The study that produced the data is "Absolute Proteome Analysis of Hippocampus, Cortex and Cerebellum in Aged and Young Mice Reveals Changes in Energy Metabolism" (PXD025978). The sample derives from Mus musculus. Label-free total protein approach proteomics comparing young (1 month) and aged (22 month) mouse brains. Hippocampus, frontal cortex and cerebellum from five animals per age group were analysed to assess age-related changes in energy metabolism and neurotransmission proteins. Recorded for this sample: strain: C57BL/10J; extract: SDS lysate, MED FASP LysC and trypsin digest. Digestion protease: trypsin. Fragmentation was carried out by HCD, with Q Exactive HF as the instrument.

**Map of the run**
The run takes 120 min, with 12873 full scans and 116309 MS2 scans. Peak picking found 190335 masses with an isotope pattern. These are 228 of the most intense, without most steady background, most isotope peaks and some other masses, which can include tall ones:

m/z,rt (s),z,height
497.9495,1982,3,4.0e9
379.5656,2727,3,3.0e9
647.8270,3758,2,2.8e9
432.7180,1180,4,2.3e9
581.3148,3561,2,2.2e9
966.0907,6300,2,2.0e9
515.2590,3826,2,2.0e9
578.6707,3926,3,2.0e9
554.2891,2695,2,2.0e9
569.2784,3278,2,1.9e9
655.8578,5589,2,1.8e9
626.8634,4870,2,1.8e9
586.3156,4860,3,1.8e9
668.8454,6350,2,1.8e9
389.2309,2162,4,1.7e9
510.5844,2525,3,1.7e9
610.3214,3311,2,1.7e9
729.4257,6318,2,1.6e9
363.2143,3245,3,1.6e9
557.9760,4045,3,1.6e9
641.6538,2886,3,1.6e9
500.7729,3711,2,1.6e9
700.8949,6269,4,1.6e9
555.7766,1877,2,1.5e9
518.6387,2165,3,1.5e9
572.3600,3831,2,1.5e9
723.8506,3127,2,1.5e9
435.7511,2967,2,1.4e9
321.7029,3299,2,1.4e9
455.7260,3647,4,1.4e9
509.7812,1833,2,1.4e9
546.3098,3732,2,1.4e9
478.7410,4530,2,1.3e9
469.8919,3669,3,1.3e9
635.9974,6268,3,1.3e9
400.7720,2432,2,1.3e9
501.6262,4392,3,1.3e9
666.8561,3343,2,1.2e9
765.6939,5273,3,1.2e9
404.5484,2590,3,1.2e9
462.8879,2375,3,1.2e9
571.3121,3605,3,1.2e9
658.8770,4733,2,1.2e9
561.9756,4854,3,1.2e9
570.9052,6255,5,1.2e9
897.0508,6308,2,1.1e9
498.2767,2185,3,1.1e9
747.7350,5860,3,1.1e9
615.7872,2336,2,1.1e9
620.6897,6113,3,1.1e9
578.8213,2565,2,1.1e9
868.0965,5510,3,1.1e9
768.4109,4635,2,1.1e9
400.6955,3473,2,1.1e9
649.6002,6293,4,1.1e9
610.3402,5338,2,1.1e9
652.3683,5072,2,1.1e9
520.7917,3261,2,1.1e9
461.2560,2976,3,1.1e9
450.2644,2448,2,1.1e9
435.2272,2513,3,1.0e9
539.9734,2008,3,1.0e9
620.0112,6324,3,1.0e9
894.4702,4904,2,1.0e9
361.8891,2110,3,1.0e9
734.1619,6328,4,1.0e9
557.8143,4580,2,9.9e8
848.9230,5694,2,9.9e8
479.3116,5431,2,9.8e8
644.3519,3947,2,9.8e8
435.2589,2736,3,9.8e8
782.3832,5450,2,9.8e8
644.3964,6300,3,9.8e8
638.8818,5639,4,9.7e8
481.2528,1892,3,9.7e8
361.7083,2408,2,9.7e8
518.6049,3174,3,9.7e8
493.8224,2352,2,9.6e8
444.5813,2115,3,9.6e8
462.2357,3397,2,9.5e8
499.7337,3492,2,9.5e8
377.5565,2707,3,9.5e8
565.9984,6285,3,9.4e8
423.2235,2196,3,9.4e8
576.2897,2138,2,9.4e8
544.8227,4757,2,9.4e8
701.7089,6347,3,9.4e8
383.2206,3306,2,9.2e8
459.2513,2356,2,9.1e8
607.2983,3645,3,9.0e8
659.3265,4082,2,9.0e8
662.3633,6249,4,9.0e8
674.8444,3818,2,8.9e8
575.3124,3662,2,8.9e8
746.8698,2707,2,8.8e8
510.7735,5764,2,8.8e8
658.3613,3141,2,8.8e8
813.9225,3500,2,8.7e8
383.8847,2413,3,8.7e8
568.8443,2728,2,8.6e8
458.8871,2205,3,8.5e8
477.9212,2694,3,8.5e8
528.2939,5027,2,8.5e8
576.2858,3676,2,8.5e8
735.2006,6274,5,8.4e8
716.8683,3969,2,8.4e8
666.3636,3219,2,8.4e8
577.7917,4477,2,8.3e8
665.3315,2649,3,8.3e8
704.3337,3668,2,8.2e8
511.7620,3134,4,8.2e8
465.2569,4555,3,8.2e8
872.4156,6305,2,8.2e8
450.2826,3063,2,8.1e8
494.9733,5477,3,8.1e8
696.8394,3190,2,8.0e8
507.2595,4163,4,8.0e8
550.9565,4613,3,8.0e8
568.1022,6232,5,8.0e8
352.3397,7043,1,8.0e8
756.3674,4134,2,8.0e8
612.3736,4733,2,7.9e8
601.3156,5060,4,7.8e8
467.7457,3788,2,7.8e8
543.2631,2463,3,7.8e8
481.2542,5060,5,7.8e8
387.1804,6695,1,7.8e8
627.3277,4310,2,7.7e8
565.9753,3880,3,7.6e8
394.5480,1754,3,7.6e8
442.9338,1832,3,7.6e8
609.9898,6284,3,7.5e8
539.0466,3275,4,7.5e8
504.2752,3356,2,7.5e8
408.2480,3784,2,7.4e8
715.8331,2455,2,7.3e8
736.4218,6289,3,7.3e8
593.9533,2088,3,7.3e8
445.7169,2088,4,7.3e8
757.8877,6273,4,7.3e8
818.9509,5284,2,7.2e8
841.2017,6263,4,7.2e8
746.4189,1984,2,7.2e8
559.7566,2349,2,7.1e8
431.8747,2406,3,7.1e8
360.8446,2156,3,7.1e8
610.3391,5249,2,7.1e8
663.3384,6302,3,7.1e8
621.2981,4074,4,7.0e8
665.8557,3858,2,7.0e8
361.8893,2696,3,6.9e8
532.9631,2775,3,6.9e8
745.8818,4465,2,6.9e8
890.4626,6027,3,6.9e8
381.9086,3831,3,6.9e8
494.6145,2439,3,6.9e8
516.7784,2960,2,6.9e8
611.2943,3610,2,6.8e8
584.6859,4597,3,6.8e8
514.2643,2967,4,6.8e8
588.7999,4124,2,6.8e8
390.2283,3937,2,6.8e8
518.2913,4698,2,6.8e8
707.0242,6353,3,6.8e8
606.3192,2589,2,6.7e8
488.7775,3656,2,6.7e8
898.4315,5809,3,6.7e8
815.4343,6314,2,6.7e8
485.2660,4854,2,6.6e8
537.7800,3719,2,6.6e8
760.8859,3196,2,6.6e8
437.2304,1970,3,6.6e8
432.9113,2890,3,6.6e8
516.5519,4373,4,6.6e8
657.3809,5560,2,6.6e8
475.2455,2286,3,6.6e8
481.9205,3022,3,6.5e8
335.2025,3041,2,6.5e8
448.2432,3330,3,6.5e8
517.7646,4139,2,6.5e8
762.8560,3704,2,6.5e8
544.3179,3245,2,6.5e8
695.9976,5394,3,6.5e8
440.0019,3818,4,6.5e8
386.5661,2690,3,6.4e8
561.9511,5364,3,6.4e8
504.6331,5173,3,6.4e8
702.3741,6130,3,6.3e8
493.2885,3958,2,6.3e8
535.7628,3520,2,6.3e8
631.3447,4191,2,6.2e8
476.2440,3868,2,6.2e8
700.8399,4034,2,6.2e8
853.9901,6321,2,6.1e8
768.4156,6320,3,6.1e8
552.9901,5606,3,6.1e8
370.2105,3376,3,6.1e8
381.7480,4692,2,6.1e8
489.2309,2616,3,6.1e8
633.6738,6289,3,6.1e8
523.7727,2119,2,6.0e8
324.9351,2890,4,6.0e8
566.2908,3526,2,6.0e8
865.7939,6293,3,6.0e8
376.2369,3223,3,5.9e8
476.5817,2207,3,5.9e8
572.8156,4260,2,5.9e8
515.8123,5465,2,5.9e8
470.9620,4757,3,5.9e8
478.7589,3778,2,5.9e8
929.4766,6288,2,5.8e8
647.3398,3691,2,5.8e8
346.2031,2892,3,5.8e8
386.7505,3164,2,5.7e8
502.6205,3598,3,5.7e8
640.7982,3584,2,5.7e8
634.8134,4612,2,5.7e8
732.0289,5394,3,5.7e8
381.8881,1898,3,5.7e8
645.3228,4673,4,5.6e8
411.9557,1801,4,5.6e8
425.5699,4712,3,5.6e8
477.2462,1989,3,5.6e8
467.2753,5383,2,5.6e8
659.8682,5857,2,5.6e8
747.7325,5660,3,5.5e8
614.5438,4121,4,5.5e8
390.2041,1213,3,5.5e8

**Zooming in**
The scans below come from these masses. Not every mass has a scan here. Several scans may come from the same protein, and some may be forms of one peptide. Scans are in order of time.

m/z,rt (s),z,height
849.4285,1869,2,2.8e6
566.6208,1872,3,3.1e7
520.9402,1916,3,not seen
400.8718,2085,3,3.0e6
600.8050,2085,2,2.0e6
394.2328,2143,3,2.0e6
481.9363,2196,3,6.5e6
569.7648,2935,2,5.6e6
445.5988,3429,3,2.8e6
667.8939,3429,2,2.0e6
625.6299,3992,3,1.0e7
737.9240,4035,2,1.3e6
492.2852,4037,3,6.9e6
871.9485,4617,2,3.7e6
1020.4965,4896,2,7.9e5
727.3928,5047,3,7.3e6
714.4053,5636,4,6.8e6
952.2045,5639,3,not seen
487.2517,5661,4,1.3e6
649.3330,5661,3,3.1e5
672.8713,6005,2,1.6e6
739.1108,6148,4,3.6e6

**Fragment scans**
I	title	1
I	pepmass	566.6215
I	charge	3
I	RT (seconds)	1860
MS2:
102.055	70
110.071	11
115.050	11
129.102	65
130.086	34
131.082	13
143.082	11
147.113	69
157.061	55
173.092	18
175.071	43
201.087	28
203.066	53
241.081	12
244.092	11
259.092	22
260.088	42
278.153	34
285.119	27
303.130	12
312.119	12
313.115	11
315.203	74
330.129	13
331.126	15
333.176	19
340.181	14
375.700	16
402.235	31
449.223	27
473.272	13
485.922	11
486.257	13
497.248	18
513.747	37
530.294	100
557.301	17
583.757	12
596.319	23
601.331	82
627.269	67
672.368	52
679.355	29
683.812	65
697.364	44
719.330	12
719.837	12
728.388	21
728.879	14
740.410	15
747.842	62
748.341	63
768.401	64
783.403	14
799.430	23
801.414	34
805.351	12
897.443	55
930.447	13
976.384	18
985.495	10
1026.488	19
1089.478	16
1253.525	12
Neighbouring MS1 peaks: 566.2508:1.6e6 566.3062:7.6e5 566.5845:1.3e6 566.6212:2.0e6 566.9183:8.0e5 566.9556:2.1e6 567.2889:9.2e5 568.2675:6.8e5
Candidates:
#1 APRGDVTAEEAAGASPAK (0.99)
Source protein: MARCKS-related protein (Marcksl1, P28667)
Peak assignments:
y6 530.29
y7 601.33
y3 315.20
Imm-E 102.06
y1 147.11
y1-H2O 129.10
b15-NH3²⁺ 683.81
b8 768.40
b9 897.44
y8 672.37
b7 697.36
b10²⁺ 513.75
y9 801.41
y1-NH3 130.09
y4 402.24
b7-H2O 679.36
AE internal 201.09
b9²⁺ 449.22
b6 596.32
EE internal 259.09
b10 1026.49
b5 497.25
TA internal 173.09
b8-H2O²⁺ 375.70
a8 740.41
y9-H2O 783.40
b7-H2O²⁺ 340.18
y10 930.45
AEE internal 330.13
y5 473.27
AEE-H2O internal 312.12
EE-H2O internal 241.08
AA internal 143.08

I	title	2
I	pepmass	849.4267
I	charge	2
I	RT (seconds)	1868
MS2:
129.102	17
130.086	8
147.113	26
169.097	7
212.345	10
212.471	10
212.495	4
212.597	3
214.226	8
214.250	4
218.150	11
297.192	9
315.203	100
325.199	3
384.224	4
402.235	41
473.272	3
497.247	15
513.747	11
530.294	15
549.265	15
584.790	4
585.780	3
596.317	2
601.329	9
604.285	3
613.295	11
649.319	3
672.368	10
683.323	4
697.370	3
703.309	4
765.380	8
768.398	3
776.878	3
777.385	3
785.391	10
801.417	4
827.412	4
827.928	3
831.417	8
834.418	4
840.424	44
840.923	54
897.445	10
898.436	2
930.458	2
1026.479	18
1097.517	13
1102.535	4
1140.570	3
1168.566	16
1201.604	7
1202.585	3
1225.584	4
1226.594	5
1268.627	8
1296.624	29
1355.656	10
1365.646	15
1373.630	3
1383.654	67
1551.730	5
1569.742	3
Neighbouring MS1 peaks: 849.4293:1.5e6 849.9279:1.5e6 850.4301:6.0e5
Same neutral mass as scan 1, in a different charge state and at about the same time. Shared peaks include scan 1's y3, y4, y5, y6, y7, y8, y9 and y10.
Candidates:
#1 APRGDVTAEEAAGASPAK (0.99)
Source protein: MARCKS-related protein (Marcksl1, P28667)
Peak assignments:
y3 315.20
b15 1383.65
precursor-NH3²⁺ 840.92
precursor-H2O²⁺ 840.42
y4 402.24
b14 1296.62
y1 147.11
b10 1026.48
y1-H2O 129.10
b12 1168.57
b11²⁺ 549.27
b5 497.25
y6 530.29
b15-H2O 1365.65
b11 1097.52
y2 218.15
b13²⁺ 613.30
b10²⁺ 513.75
y8 672.37
b9 897.45
y15-H2O 1355.66
y7 601.33
y3-H2O 297.19
y1-NH3 130.09
y16²⁺ 765.38
a14 1268.63
y13 1201.60
b2 169.10
b13+i 1226.59
b17 1551.73
b12²⁺ 584.79
b15-H2O²⁺ 683.32
b13 1225.58
y9 801.42
y12 1102.54
y4-H2O 384.22
y5 473.27
b3 325.20
b8 768.40
b7 697.37
a12 1140.57
b13-H2O²⁺ 604.29
b6 596.32
y10 930.46

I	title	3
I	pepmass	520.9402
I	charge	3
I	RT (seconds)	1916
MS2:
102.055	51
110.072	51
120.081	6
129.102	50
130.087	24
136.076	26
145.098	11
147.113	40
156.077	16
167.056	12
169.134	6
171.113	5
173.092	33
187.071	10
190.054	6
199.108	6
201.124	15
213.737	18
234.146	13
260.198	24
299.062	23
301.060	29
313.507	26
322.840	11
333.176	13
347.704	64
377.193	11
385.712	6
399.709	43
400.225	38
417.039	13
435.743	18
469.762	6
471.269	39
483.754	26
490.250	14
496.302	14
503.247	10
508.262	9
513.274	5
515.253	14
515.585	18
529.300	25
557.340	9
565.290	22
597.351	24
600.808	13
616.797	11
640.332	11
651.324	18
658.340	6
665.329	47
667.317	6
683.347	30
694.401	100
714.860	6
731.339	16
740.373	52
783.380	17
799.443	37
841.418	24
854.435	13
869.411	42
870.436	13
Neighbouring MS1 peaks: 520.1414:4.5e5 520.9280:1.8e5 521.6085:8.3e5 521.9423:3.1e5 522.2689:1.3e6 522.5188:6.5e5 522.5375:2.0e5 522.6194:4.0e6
Candidates:
#1 LPDPPRSFDEFLK (0.60)
Source protein: Protein FAM227B (Fam227b, Q9D518), if the peptide is right
Peak assignments:
Imm-E 102.06
y1-H2O 129.10
y6²⁺ 399.71
y1 147.11
y2 260.20
y1-NH3 130.09
y5 651.32
y11-NH3²⁺ 667.32
Imm-F 120.08

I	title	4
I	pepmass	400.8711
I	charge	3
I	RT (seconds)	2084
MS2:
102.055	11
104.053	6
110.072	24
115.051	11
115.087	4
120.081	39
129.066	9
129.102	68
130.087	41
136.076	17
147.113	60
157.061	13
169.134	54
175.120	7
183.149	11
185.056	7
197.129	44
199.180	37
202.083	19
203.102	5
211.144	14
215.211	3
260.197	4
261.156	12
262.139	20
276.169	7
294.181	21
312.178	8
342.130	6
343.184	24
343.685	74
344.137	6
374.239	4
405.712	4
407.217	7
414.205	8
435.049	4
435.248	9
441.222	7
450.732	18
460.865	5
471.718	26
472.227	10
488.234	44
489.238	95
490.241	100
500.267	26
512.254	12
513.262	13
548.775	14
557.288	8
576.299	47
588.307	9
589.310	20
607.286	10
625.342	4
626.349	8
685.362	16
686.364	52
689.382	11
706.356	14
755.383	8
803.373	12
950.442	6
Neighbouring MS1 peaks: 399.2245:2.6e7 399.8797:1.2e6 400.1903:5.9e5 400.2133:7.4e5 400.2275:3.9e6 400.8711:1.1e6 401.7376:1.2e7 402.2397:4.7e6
Candidates:
#1 SNVSRYAEFK (0.95)
Source protein: Rab proteins geranylgeranyltransferase component A 1 (Chm, Q9QXG2) (or a close relative)
Peak assignments:
y1-H2O 129.10
y1 147.11
y1-NH3 130.09
Imm-F 120.08
y8²⁺ 500.27
y2 294.18
b2 202.08
y7²⁺ 450.73
Imm-Y 136.08
y9-NH3²⁺ 548.78
Imm-E 102.06
y9²⁺ 557.29
y6²⁺ 407.22
b2-NH3 185.06
y2-H2O 276.17

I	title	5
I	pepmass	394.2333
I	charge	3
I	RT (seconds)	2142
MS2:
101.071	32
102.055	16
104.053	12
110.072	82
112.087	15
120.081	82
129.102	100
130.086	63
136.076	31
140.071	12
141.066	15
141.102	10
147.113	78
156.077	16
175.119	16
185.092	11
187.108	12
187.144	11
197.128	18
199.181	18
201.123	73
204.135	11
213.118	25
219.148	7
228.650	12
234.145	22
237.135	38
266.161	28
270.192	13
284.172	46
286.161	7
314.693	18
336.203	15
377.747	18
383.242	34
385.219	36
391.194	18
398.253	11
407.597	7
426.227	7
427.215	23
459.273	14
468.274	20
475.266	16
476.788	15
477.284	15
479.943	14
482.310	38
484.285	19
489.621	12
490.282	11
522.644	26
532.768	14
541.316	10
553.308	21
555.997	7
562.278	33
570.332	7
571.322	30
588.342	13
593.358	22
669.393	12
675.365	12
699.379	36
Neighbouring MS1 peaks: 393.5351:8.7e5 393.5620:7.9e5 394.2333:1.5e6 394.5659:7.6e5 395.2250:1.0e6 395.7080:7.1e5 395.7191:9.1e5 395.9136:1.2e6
Candidates:
#1 DLRVSQVVHK (0.99)
Source protein: Serine protease inhibitor A3N (Serpina3n, Q91WP6) (or a close relative)
Peak assignments:
y1-H2O 129.10
Imm-H 110.07
y1 147.11
a2 201.12
y1-NH3 130.09
y2 284.17
y4 482.31
b3 385.22
b6 699.38
y3 383.24
Imm-Q 101.07
b5 571.32
y2-H2O 266.16
b5-H2O 553.31
y8-NH3²⁺ 468.27
b4 484.29
VVH internal 336.20
Imm-R-NH3 112.09
y8²⁺ 476.79
b5²⁺ 286.16

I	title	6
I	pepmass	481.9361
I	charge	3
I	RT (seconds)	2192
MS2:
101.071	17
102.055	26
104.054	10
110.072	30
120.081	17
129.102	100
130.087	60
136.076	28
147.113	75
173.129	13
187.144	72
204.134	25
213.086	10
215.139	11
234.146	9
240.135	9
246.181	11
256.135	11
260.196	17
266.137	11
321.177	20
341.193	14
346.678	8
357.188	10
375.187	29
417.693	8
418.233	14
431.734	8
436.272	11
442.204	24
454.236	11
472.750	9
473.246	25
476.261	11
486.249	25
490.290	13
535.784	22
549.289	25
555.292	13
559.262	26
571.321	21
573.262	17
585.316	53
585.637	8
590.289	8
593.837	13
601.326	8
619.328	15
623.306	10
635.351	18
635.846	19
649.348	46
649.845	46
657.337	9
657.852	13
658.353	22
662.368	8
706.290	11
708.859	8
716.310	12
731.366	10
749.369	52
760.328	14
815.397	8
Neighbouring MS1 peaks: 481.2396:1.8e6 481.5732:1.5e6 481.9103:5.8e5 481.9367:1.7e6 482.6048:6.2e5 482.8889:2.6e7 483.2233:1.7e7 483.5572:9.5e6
Candidates:
#1 TAREDLERVVQK (0.99)
Source protein: Rab proteins geranylgeranyltransferase component A 1 (Chm, Q9QXG2)
Peak assignments:
y1-H2O 129.10
y1 147.11
y1-NH3 130.09
b10²⁺ 585.32
b11²⁺+i 649.85
b11²⁺ 649.35
Imm-E 102.06
b8²⁺ 486.25
b9²⁺ 535.78
Imm-Q 101.07
b5 573.26
y7²⁺ 436.27
precursor-NH3³⁺ 476.26
ARE internal 357.19
b7 815.40

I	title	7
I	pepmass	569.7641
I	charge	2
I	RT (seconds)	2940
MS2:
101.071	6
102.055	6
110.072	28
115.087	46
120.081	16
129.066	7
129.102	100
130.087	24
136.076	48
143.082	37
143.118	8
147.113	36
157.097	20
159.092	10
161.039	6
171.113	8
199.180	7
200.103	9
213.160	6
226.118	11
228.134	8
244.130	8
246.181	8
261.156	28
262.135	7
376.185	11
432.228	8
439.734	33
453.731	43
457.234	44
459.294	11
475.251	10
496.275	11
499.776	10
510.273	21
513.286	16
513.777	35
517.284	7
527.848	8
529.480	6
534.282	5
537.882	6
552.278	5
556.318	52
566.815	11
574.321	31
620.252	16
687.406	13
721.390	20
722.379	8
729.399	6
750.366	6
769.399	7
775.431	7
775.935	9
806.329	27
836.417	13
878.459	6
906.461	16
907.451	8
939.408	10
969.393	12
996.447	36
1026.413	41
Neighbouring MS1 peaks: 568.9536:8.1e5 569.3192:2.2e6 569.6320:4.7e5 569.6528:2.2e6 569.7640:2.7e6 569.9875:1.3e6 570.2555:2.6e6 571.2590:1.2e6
Candidates:
#1 AAGCDFN(+0.98)NVVK (0.95)
#2 AAGCDFNN(+0.98)VVK (0.05)
The fragments leave the site open.
Source protein: 2-iminobutanoate/2-iminopropanoate deaminase (Rida, P52760)
Peak assignments, assuming the first:
y1-H2O 129.10
a2 115.09
b2 143.08
y1 147.11
y9 996.45
y5 574.32
y1-NH3 130.09
y6 721.39
Imm-F 120.08
y7 836.42
y4 459.29
b3 200.10
y2 246.18

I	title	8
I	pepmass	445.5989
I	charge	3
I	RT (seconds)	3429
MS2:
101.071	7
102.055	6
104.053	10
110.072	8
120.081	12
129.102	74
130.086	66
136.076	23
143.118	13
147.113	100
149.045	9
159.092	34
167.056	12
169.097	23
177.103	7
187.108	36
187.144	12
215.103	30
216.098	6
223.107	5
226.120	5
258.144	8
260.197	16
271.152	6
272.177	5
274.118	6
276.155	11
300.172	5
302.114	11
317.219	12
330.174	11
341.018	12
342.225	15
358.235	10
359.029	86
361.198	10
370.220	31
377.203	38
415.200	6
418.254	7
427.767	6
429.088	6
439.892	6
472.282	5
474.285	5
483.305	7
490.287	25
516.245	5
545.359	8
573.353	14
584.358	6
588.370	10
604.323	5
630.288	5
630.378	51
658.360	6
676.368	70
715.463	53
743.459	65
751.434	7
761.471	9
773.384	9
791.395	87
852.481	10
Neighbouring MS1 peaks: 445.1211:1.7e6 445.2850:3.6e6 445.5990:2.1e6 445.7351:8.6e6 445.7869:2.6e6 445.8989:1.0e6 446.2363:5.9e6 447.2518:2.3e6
Candidates:
#1 RNVITYSQIIK (0.99)
Source protein: Rab proteins geranylgeranyltransferase component A 1 (Chm, Q9QXG2)
Peak assignments:
y1 147.11
y1-H2O 129.10
y1-NH3 130.09
b3 370.22
Imm-Y 136.08
y2 260.20
a3 342.23
y3²⁺ 187.14
y5 588.37
y7 852.48
y6 751.43
Imm-Q 101.07
b3-NH3²⁺ 177.10
b4 483.31
b2 271.15
y8-H2O²⁺ 474.29
Further peaks fit a co-eluting peptide: GFRLVGLK [z=2] - y3 317.22, b3 361.20, b5 573.35, b7 743.46

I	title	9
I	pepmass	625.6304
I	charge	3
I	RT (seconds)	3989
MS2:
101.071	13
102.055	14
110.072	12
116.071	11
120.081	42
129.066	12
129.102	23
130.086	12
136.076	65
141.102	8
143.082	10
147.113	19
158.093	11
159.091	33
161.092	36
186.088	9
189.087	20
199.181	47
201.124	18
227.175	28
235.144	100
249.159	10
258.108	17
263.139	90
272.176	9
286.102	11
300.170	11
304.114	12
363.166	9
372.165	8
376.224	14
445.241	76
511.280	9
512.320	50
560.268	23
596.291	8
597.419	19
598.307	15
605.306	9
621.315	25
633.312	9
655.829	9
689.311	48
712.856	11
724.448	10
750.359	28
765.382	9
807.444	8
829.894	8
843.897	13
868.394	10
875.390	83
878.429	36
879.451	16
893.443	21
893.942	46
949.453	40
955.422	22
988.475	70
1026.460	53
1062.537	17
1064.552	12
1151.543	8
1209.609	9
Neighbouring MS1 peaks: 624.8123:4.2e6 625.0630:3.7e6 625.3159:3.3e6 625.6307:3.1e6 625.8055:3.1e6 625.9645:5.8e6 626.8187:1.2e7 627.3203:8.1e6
Candidates:
#1 TSDFNTFLAQEGCTRGK (0.99)
Source protein: Cysteine and histidine-rich domain-containing protein 1 (Chordc1, Q9D1P4)
Peak assignments:
Imm-F 120.08
y9 949.45
a2 161.09
y7 750.36
y6 621.32
y1-H2O 129.10
b2 189.09
y1 147.11
y10 1062.54
Imm-E 102.06
y15²⁺ 843.90
Imm-Q 101.07
b3 304.11
y1-NH3 130.09
b3-H2O 286.10
y13²⁺ 712.86
y12²⁺ 655.83
y11 1209.61
FNT internal 363.17
y11²⁺ 605.31

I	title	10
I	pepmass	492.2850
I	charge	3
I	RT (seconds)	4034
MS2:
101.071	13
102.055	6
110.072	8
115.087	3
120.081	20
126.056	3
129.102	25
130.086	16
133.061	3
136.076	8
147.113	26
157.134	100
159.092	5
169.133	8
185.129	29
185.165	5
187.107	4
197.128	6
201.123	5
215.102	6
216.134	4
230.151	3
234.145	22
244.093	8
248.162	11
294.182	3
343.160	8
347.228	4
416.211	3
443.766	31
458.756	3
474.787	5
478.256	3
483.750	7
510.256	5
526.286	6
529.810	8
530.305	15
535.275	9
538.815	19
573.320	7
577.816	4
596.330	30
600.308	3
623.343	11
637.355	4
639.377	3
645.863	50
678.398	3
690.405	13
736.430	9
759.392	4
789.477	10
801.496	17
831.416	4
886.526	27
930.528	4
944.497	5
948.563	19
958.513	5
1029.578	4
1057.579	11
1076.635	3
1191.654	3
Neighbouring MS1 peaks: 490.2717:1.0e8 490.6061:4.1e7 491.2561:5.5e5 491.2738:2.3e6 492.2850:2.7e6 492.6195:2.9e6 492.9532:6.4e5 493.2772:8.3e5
Candidates:
#1 AIVDQFGQRIISK (0.99)
Source protein: Rab proteins geranylgeranyltransferase component A 1 (Chm, Q9QXG2)
Peak assignments:
a2 157.13
y11²⁺ 645.86
y10²⁺ 596.33
b2 185.13
y1 147.11
y1-H2O 129.10
y2 234.15
Imm-F 120.08
y8 948.56
y9²⁺ 538.82
y7 801.50
y1-NH3 130.09
y9-NH3²⁺ 530.31
Imm-Q 101.07
y9-H2O²⁺ 529.81
DQ internal 244.09
VDQ internal 343.16
VD internal 215.10
IS internal 201.12
y8²⁺ 474.79
b5-NH3 510.26
y11-NH3²⁺ 637.36
VD-CO internal 187.11
y2-H2O 216.13
y3 347.23
y10 1191.65

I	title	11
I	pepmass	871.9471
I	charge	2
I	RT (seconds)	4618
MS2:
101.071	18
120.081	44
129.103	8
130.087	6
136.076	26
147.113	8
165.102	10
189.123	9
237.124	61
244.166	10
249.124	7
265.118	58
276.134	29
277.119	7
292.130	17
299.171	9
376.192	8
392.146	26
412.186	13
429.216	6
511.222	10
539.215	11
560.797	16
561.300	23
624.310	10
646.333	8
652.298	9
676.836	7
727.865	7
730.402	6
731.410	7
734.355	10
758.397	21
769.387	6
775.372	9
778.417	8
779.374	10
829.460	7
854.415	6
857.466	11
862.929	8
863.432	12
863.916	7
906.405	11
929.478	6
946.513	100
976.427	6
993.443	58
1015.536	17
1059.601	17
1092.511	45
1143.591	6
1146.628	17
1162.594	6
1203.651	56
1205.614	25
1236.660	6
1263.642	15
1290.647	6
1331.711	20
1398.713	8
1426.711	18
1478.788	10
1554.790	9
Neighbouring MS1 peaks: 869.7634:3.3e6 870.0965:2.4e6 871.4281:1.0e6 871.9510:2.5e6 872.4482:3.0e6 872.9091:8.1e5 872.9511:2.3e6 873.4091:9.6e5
Candidates:
#1 TYFQGSLPARAAYQVA (0.99)
Source protein: 2-iminobutanoate/2-iminopropanoate deaminase (Rida, P52760)
Peak assignments:
y9 946.51
a2 237.12
b2 265.12
y12 1203.65
Imm-F 120.08
FQ internal 276.13
Imm-Y 136.08
b10²⁺ 561.30
y13 1331.71
Imm-Q 101.07
b13 1426.71
y11 1146.63
y10 1059.60
YQ internal 292.13
b12 1263.64
b3 412.19
precursor-NH3²⁺ 863.43
y14 1478.79
b7-H2O 779.37
y2 189.12
y3-H2O 299.17
b14 1554.79
precursor-H2O²⁺ 862.93
a13 1398.71
y7 778.42
y9-NH3 929.48
b14-NH3²⁺ 769.39

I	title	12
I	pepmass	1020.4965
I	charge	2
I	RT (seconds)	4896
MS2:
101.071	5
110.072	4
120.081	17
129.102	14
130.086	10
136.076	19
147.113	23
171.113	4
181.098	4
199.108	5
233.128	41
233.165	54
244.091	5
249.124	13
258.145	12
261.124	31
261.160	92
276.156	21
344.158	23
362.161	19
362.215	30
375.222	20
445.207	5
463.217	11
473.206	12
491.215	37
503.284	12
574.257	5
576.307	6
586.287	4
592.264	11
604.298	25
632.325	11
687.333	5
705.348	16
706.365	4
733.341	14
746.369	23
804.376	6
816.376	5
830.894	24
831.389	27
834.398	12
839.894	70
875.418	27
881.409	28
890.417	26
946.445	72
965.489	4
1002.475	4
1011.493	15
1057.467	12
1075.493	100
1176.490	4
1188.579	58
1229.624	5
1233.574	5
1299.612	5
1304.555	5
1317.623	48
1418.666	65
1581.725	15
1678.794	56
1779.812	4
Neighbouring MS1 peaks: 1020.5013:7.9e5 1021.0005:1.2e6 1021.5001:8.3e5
Candidates:
#1 LFTPYTEIEAENEQVEK (0.99)
Source protein: Rab proteins geranylgeranyltransferase component A 1 (Chm, Q9QXG2)
Peak assignments:
y9 1075.49
b2 261.16
y8 946.45
y14²⁺ 839.89
y12 1418.67
y10 1188.58
y14 1678.79
a2 233.17
y11 1317.62
PY-CO internal 233.13
PYTE internal 491.22
PY internal 261.12
y15-H2O²⁺ 881.41
y14-NH3²⁺ 831.39
y7 875.42
y15²⁺ 890.42
PYTEI internal 604.30
y14-H2O²⁺ 830.89
y1 147.11
y6 746.37
y2 276.16
y3 375.22
Imm-Y 136.08
Imm-F 120.08
precursor-H2O²⁺ 1011.49
y13 1581.73
PYTEIE internal 733.34
y1-H2O 129.10
FT internal 249.12
y2-H2O 258.15
y4 503.28
y9-H2O 1057.47
b7-H2O 834.40
TPYT internal 463.22
y5 632.33
y1-NH3 130.09
TP internal 199.11
y11-H2O 1299.61
EN internal 244.09
Imm-Q 101.07
TP-CO internal 171.11
y10-NH3²⁺ 586.29
b8 965.49
y15 1779.81
TP-H2O internal 181.10

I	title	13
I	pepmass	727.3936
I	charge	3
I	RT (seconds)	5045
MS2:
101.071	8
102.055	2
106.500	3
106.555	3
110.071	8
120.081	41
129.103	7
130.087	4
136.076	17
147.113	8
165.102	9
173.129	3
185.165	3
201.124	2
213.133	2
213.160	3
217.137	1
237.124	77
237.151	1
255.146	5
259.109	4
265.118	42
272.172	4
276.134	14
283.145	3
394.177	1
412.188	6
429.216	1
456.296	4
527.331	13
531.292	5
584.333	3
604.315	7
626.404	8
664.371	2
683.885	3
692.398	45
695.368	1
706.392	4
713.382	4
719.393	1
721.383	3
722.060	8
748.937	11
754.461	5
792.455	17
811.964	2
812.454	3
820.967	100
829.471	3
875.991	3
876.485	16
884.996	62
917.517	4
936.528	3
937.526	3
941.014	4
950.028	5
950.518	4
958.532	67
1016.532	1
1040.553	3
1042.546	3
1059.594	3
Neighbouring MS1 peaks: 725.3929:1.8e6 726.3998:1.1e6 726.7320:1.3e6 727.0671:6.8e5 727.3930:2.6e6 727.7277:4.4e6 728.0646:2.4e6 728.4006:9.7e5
Against scan 11, this peptide measures about 437.28 Da heavier. Recurring here: that scan's b2 and b3. Moved by the same mass: scan 11's y2 to 626.40 (y6 here).
Candidates:
#1 TYFQGSLPARAAYQVAALPR (0.99)
Source protein: 2-iminobutanoate/2-iminopropanoate deaminase (Rida, P52760)
Peak assignments:
y16²⁺ 820.97
a2 237.12
y18²⁺ 958.53
y17²⁺ 885.00
y13²⁺ 692.40
b2 265.12
Imm-F 120.08
y15²⁺ 792.46
Imm-Y 136.08
y17-NH3²⁺ 876.49
FQ internal 276.13
y5 527.33
y14²⁺ 748.94
y6 626.40
Imm-Q 101.07
b3 412.19
y18-NH3²⁺ 950.03
y2-NH3 255.15
y7 754.46
y4 456.30
y2 272.17
y8 917.52
y16-NH3²⁺ 812.45
precursor-H2O³⁺ 721.38
y13-NH3²⁺ 683.89
SL-CO internal 173.13
y10 1059.59
y17-H2O²⁺ 875.99
SL internal 201.12
y16-H2O²⁺ 811.96
b3-H2O 394.18

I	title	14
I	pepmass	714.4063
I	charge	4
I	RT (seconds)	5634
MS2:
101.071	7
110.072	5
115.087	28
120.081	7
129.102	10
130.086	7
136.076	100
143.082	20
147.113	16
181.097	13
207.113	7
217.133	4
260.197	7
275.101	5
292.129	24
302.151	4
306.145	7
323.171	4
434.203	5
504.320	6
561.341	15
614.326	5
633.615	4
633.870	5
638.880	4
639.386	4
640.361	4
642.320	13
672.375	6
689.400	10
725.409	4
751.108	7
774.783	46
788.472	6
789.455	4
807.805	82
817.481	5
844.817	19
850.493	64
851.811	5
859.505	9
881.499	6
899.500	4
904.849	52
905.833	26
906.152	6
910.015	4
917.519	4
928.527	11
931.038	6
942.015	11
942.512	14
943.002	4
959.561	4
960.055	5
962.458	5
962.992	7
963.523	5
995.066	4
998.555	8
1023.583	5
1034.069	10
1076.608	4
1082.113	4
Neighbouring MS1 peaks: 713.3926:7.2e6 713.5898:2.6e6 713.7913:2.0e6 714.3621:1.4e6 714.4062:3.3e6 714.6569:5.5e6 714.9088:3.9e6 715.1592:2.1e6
Candidates:
#1 AAYQVAALPRGSRVEIEAIAVQGPFIK (0.99)
Source protein: 2-iminobutanoate/2-iminopropanoate deaminase (Rida, P52760)
Peak assignments:
Imm-Y 136.08
y23³⁺ 807.81
y24³⁺ 850.49
y25³⁺ 904.85
y22³⁺ 774.78
a2 115.09
YQ internal 292.13
b2 143.08
y1 147.11
y5 561.34
b18²⁺+i 942.51
y26³⁺ 928.53
b18²⁺ 942.02
b20²⁺ 1034.07
y6 689.40
y1-H2O 129.10
y8 859.51
b19²⁺ 998.56
y2 260.20
Imm-Q 101.07
Imm-F 120.08
y1-NH3 130.09
b3 306.15
y21³⁺ 751.11
y7 788.47
y6-NH3 672.38
y4 504.32
b4 434.20
b10-H2O 1023.58
GPF internal 302.15
y20-NH3²⁺ 1082.11

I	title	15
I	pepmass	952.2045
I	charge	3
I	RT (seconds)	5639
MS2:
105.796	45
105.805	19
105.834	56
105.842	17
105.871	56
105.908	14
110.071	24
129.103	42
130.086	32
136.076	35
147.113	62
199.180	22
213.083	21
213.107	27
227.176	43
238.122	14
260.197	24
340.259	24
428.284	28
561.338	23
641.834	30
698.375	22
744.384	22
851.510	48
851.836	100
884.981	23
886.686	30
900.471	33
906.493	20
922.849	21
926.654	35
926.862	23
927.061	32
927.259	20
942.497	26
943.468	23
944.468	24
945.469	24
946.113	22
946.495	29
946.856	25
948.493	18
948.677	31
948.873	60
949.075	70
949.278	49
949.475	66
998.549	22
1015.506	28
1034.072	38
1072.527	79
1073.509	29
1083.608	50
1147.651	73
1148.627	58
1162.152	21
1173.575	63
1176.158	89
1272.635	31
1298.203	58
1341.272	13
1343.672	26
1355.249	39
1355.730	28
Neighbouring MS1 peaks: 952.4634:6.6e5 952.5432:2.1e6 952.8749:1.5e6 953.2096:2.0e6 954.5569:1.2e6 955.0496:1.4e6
The same neutral mass as scan 14, in a different charge state and at about the same time. Recurring here: scan 14's b19²⁺, b20²⁺, y1, y2 and y5.
Candidates:
#1 AAYQVAALPRGSRVEIEAIAVQGPFIK (0.90)
Source protein: 2-iminobutanoate/2-iminopropanoate deaminase (Rida, P52760)
Peak assignments:
b23²⁺ 1176.16
b22²⁺ 1147.65
y1 147.11
b25²⁺ 1298.20
b21²⁺ 1083.61
y1-H2O 129.10
b20²⁺ 1034.07
Imm-Y 136.08
y1-NH3 130.09
y2 260.20
y5 561.34
b19²⁺ 998.55
b17²⁺ 906.49

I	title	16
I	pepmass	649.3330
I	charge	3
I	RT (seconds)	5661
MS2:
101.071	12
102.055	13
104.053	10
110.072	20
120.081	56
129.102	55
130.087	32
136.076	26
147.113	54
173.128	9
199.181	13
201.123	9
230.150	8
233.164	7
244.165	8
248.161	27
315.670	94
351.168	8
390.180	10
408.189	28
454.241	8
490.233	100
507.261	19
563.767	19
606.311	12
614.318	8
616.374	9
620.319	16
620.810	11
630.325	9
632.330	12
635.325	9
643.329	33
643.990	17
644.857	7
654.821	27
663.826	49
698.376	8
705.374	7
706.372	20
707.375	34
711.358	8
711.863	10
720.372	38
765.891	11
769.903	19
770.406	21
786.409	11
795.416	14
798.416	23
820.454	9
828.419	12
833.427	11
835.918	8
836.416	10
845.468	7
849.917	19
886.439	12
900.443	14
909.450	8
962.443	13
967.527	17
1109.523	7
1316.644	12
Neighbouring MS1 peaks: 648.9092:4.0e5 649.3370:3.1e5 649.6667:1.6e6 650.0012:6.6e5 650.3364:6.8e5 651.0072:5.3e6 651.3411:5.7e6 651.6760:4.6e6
Candidates:
#1 RRTTDFSDFLSIVGCTK (0.99)
Source protein: Cysteine and histidine-rich domain-containing protein 1 (Chordc1, Q9D1P4)
Peak assignments:
b8²⁺ 490.23
b5²⁺ 315.67
Imm-F 120.08
y1-H2O 129.10
y1 147.11
b11²⁺ 663.83
b12²⁺ 720.37
y7 707.38
precursor-H2O³⁺ 643.33
y1-NH3 130.09
y4 408.19
y2 248.16
b11-H2O²⁺ 654.82
b14²⁺ 798.42
b13²⁺+i 770.41
y5 507.26
b13²⁺ 769.90
b9²⁺ 563.77
b15²⁺ 849.92
y9 967.53
b16²⁺ 900.44
b8-NH3 962.44
y16-H2O²⁺ 886.44
y12 1316.64
y4-H2O 390.18
b12-NH3²⁺ 711.86
LS-CO internal 173.13
y8 820.45
b5 630.33
LS internal 201.12
y2-H2O 230.15
y3 351.17
b12-H2O²⁺ 711.36

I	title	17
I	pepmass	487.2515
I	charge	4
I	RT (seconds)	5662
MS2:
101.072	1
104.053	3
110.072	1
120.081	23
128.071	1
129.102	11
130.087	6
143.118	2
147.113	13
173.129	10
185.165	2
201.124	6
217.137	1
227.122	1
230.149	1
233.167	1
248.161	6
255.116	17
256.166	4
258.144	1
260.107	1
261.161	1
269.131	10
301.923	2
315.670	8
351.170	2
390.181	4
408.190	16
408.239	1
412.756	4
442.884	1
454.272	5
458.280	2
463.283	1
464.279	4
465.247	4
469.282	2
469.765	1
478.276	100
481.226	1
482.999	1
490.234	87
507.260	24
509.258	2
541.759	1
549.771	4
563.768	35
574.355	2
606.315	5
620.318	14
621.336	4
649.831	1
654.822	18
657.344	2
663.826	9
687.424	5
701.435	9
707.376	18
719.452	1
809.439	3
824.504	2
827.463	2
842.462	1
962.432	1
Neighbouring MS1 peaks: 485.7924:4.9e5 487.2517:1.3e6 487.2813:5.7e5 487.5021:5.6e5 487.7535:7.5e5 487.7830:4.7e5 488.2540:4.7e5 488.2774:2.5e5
Same neutral mass as scan 16, in a different charge state and at about the same time. Shared peaks include that scan's b9²⁺, b11²⁺, y1, y2, y3, y4, y5 and y7.
Candidates:
#1 RRTTDFSDFLSIVGCTK (0.99)
Source protein: Cysteine and histidine-rich domain-containing protein 1 (Chordc1, Q9D1P4)
Peak assignments:
b8²⁺ 490.23
b9²⁺ 563.77
y5 507.26
Imm-F 120.08
b11-H2O²⁺ 654.82
y7 707.38
y4 408.19
y1 147.11
y1-H2O 129.10
LS-CO internal 173.13
b11²⁺ 663.83
b5²⁺ 315.67
y1-NH3 130.09
LS internal 201.12
y2 248.16
y4-H2O 390.18
y3 351.17
b8-H2O²⁺ 481.23
VGC internal 260.11
y12-H2O²⁺ 649.83
precursor-NH3⁴⁺ 483.00
b8-NH3 962.43
y2-H2O 230.15
b11³⁺ 442.88
FL internal 261.16
FL-CO internal 233.17

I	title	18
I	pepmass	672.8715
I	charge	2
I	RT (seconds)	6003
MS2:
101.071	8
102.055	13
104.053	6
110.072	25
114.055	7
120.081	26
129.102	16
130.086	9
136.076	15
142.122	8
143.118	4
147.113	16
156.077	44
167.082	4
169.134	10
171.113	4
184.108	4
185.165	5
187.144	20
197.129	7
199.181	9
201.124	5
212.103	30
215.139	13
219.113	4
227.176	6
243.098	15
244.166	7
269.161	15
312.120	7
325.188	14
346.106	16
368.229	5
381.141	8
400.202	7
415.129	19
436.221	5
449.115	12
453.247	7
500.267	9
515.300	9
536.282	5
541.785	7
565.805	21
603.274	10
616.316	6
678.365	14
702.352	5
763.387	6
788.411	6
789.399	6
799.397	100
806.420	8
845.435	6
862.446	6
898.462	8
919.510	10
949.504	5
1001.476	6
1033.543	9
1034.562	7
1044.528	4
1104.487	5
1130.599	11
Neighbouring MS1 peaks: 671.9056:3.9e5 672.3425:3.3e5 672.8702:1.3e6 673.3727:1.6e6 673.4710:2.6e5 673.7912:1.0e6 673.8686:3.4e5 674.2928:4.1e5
Candidates:
#1 LTPNLQYFVLH (0.99)
Source protein: Rab proteins geranylgeranyltransferase component A 1 (Chm, Q9QXG2)
Peak assignments:
y1 156.08
Imm-F 120.08
Imm-H 110.07
y9²⁺ 565.81
a2 187.14
Imm-Y 136.08
y2 269.16
PNL internal 325.19
y5 678.37
b2 215.14
y9 1130.60
y7 919.51
y8 1033.54
y4 515.30
Imm-Q 101.07
y6 806.42
PNLQ internal 453.25
b2-H2O 197.13
y6-NH3 789.40
y3 368.23

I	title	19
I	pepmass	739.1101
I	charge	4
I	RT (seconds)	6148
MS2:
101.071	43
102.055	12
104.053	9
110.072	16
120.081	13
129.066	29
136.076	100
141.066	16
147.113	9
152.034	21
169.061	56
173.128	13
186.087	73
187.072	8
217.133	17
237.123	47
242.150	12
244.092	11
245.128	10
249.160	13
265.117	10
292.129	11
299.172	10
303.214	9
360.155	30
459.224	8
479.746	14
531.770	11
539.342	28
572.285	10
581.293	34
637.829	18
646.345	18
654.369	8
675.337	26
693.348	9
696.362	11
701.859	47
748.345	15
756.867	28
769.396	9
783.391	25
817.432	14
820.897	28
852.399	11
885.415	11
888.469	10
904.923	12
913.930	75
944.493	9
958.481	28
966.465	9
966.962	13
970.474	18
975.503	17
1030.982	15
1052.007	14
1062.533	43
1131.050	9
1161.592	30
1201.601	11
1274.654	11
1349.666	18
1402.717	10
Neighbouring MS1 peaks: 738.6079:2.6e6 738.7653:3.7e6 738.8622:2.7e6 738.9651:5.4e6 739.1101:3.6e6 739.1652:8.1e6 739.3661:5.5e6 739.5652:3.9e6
Candidates:
#1 TYQGLQSLEEVCVYHSGVPIFHEGMK via the M+2 peak (0.90)
Source protein: Cysteine and histidine-rich domain-containing protein 1 (Chordc1, Q9D1P4)
Peak assignments:
Imm-Y 136.08
a2 237.12
Imm-Q 101.07
y8 958.48
Imm-H 110.07
y6 748.35
y18²⁺ 1030.98
y8²⁺ 479.75
y17²⁺+i 966.96
Imm-F 120.08
Imm-E 102.06
y15²⁺ 852.40
y11 1201.60
QGL internal 299.17
b2 265.12
y20²⁺ 1131.05
y1 147.11
y17²⁺ 966.47
Imm-M 104.05

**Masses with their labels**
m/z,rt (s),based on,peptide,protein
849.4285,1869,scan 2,APRGDVTAEEAAGASPAK,Marcksl1
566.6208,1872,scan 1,APRGDVTAEEAAGASPAK,Marcksl1
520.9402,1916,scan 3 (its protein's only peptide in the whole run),LPDPPRSFDEFLK (uncertain),"Fam227b, if the peptide is right (rests on one peptide)"
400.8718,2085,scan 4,SNVSRYAEFK,Chm (or a close relative)
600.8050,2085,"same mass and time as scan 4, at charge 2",SNVSRYAEFK,Chm (or a close relative)
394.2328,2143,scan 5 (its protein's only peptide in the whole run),DLRVSQVVHK,Serpina3n (or a close relative) (rests on one peptide)
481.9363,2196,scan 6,TAREDLERVVQK,Chm
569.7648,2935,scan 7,AAGCDFN(+0.98)NVVK (site uncertain),Rida
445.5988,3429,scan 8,RNVITYSQIIK,Chm
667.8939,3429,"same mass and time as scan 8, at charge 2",RNVITYSQIIK,Chm
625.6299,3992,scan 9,TSDFNTFLAQEGCTRGK,Chordc1
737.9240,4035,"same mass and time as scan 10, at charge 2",AIVDQFGQRIISK,Chm
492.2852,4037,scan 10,AIVDQFGQRIISK,Chm
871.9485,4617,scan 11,TYFQGSLPARAAYQVA,Rida
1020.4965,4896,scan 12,LFTPYTEIEAENEQVEK,Chm
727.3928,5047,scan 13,TYFQGSLPARAAYQVAALPR,Rida
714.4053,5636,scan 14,AAYQVAALPRGSRVEIEAIAVQGPFIK,Rida
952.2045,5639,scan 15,AAYQVAALPRGSRVEIEAIAVQGPFIK,Rida
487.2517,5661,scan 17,RRTTDFSDFLSIVGCTK,Chordc1
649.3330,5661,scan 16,RRTTDFSDFLSIVGCTK,Chordc1
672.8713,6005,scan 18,LTPNLQYFVLH,Chm
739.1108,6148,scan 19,TYQGLQSLEEVCVYHSGVPIFHEGMK via the M+2 peak,Chordc1

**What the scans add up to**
- Scans 4, 6, 8, 10, 12 and 18: 6 peptides of Rab proteins geranylgeranyltransferase component A 1 (Chm, Q9QXG2). These scans cover residues 224-234, 261-270, 341-351, 430-442 and 527-555 of its 665 residues. 1 of the peptides could also come from a close relative.
- Scans 7, 11, 13, 14 and 15: 4 peptides of 2-iminobutanoate/2-iminopropanoate deaminase (Rida, P52760). These scans cover residues 68-78 and 98-134 of its 135 residues.
- Scans 9, 16, 17 and 19: 3 peptides of Cysteine and histidine-rich domain-containing protein 1 (Chordc1, Q9D1P4). These scans cover residues 45-61, 165-190 and 199-215 of its 331 residues.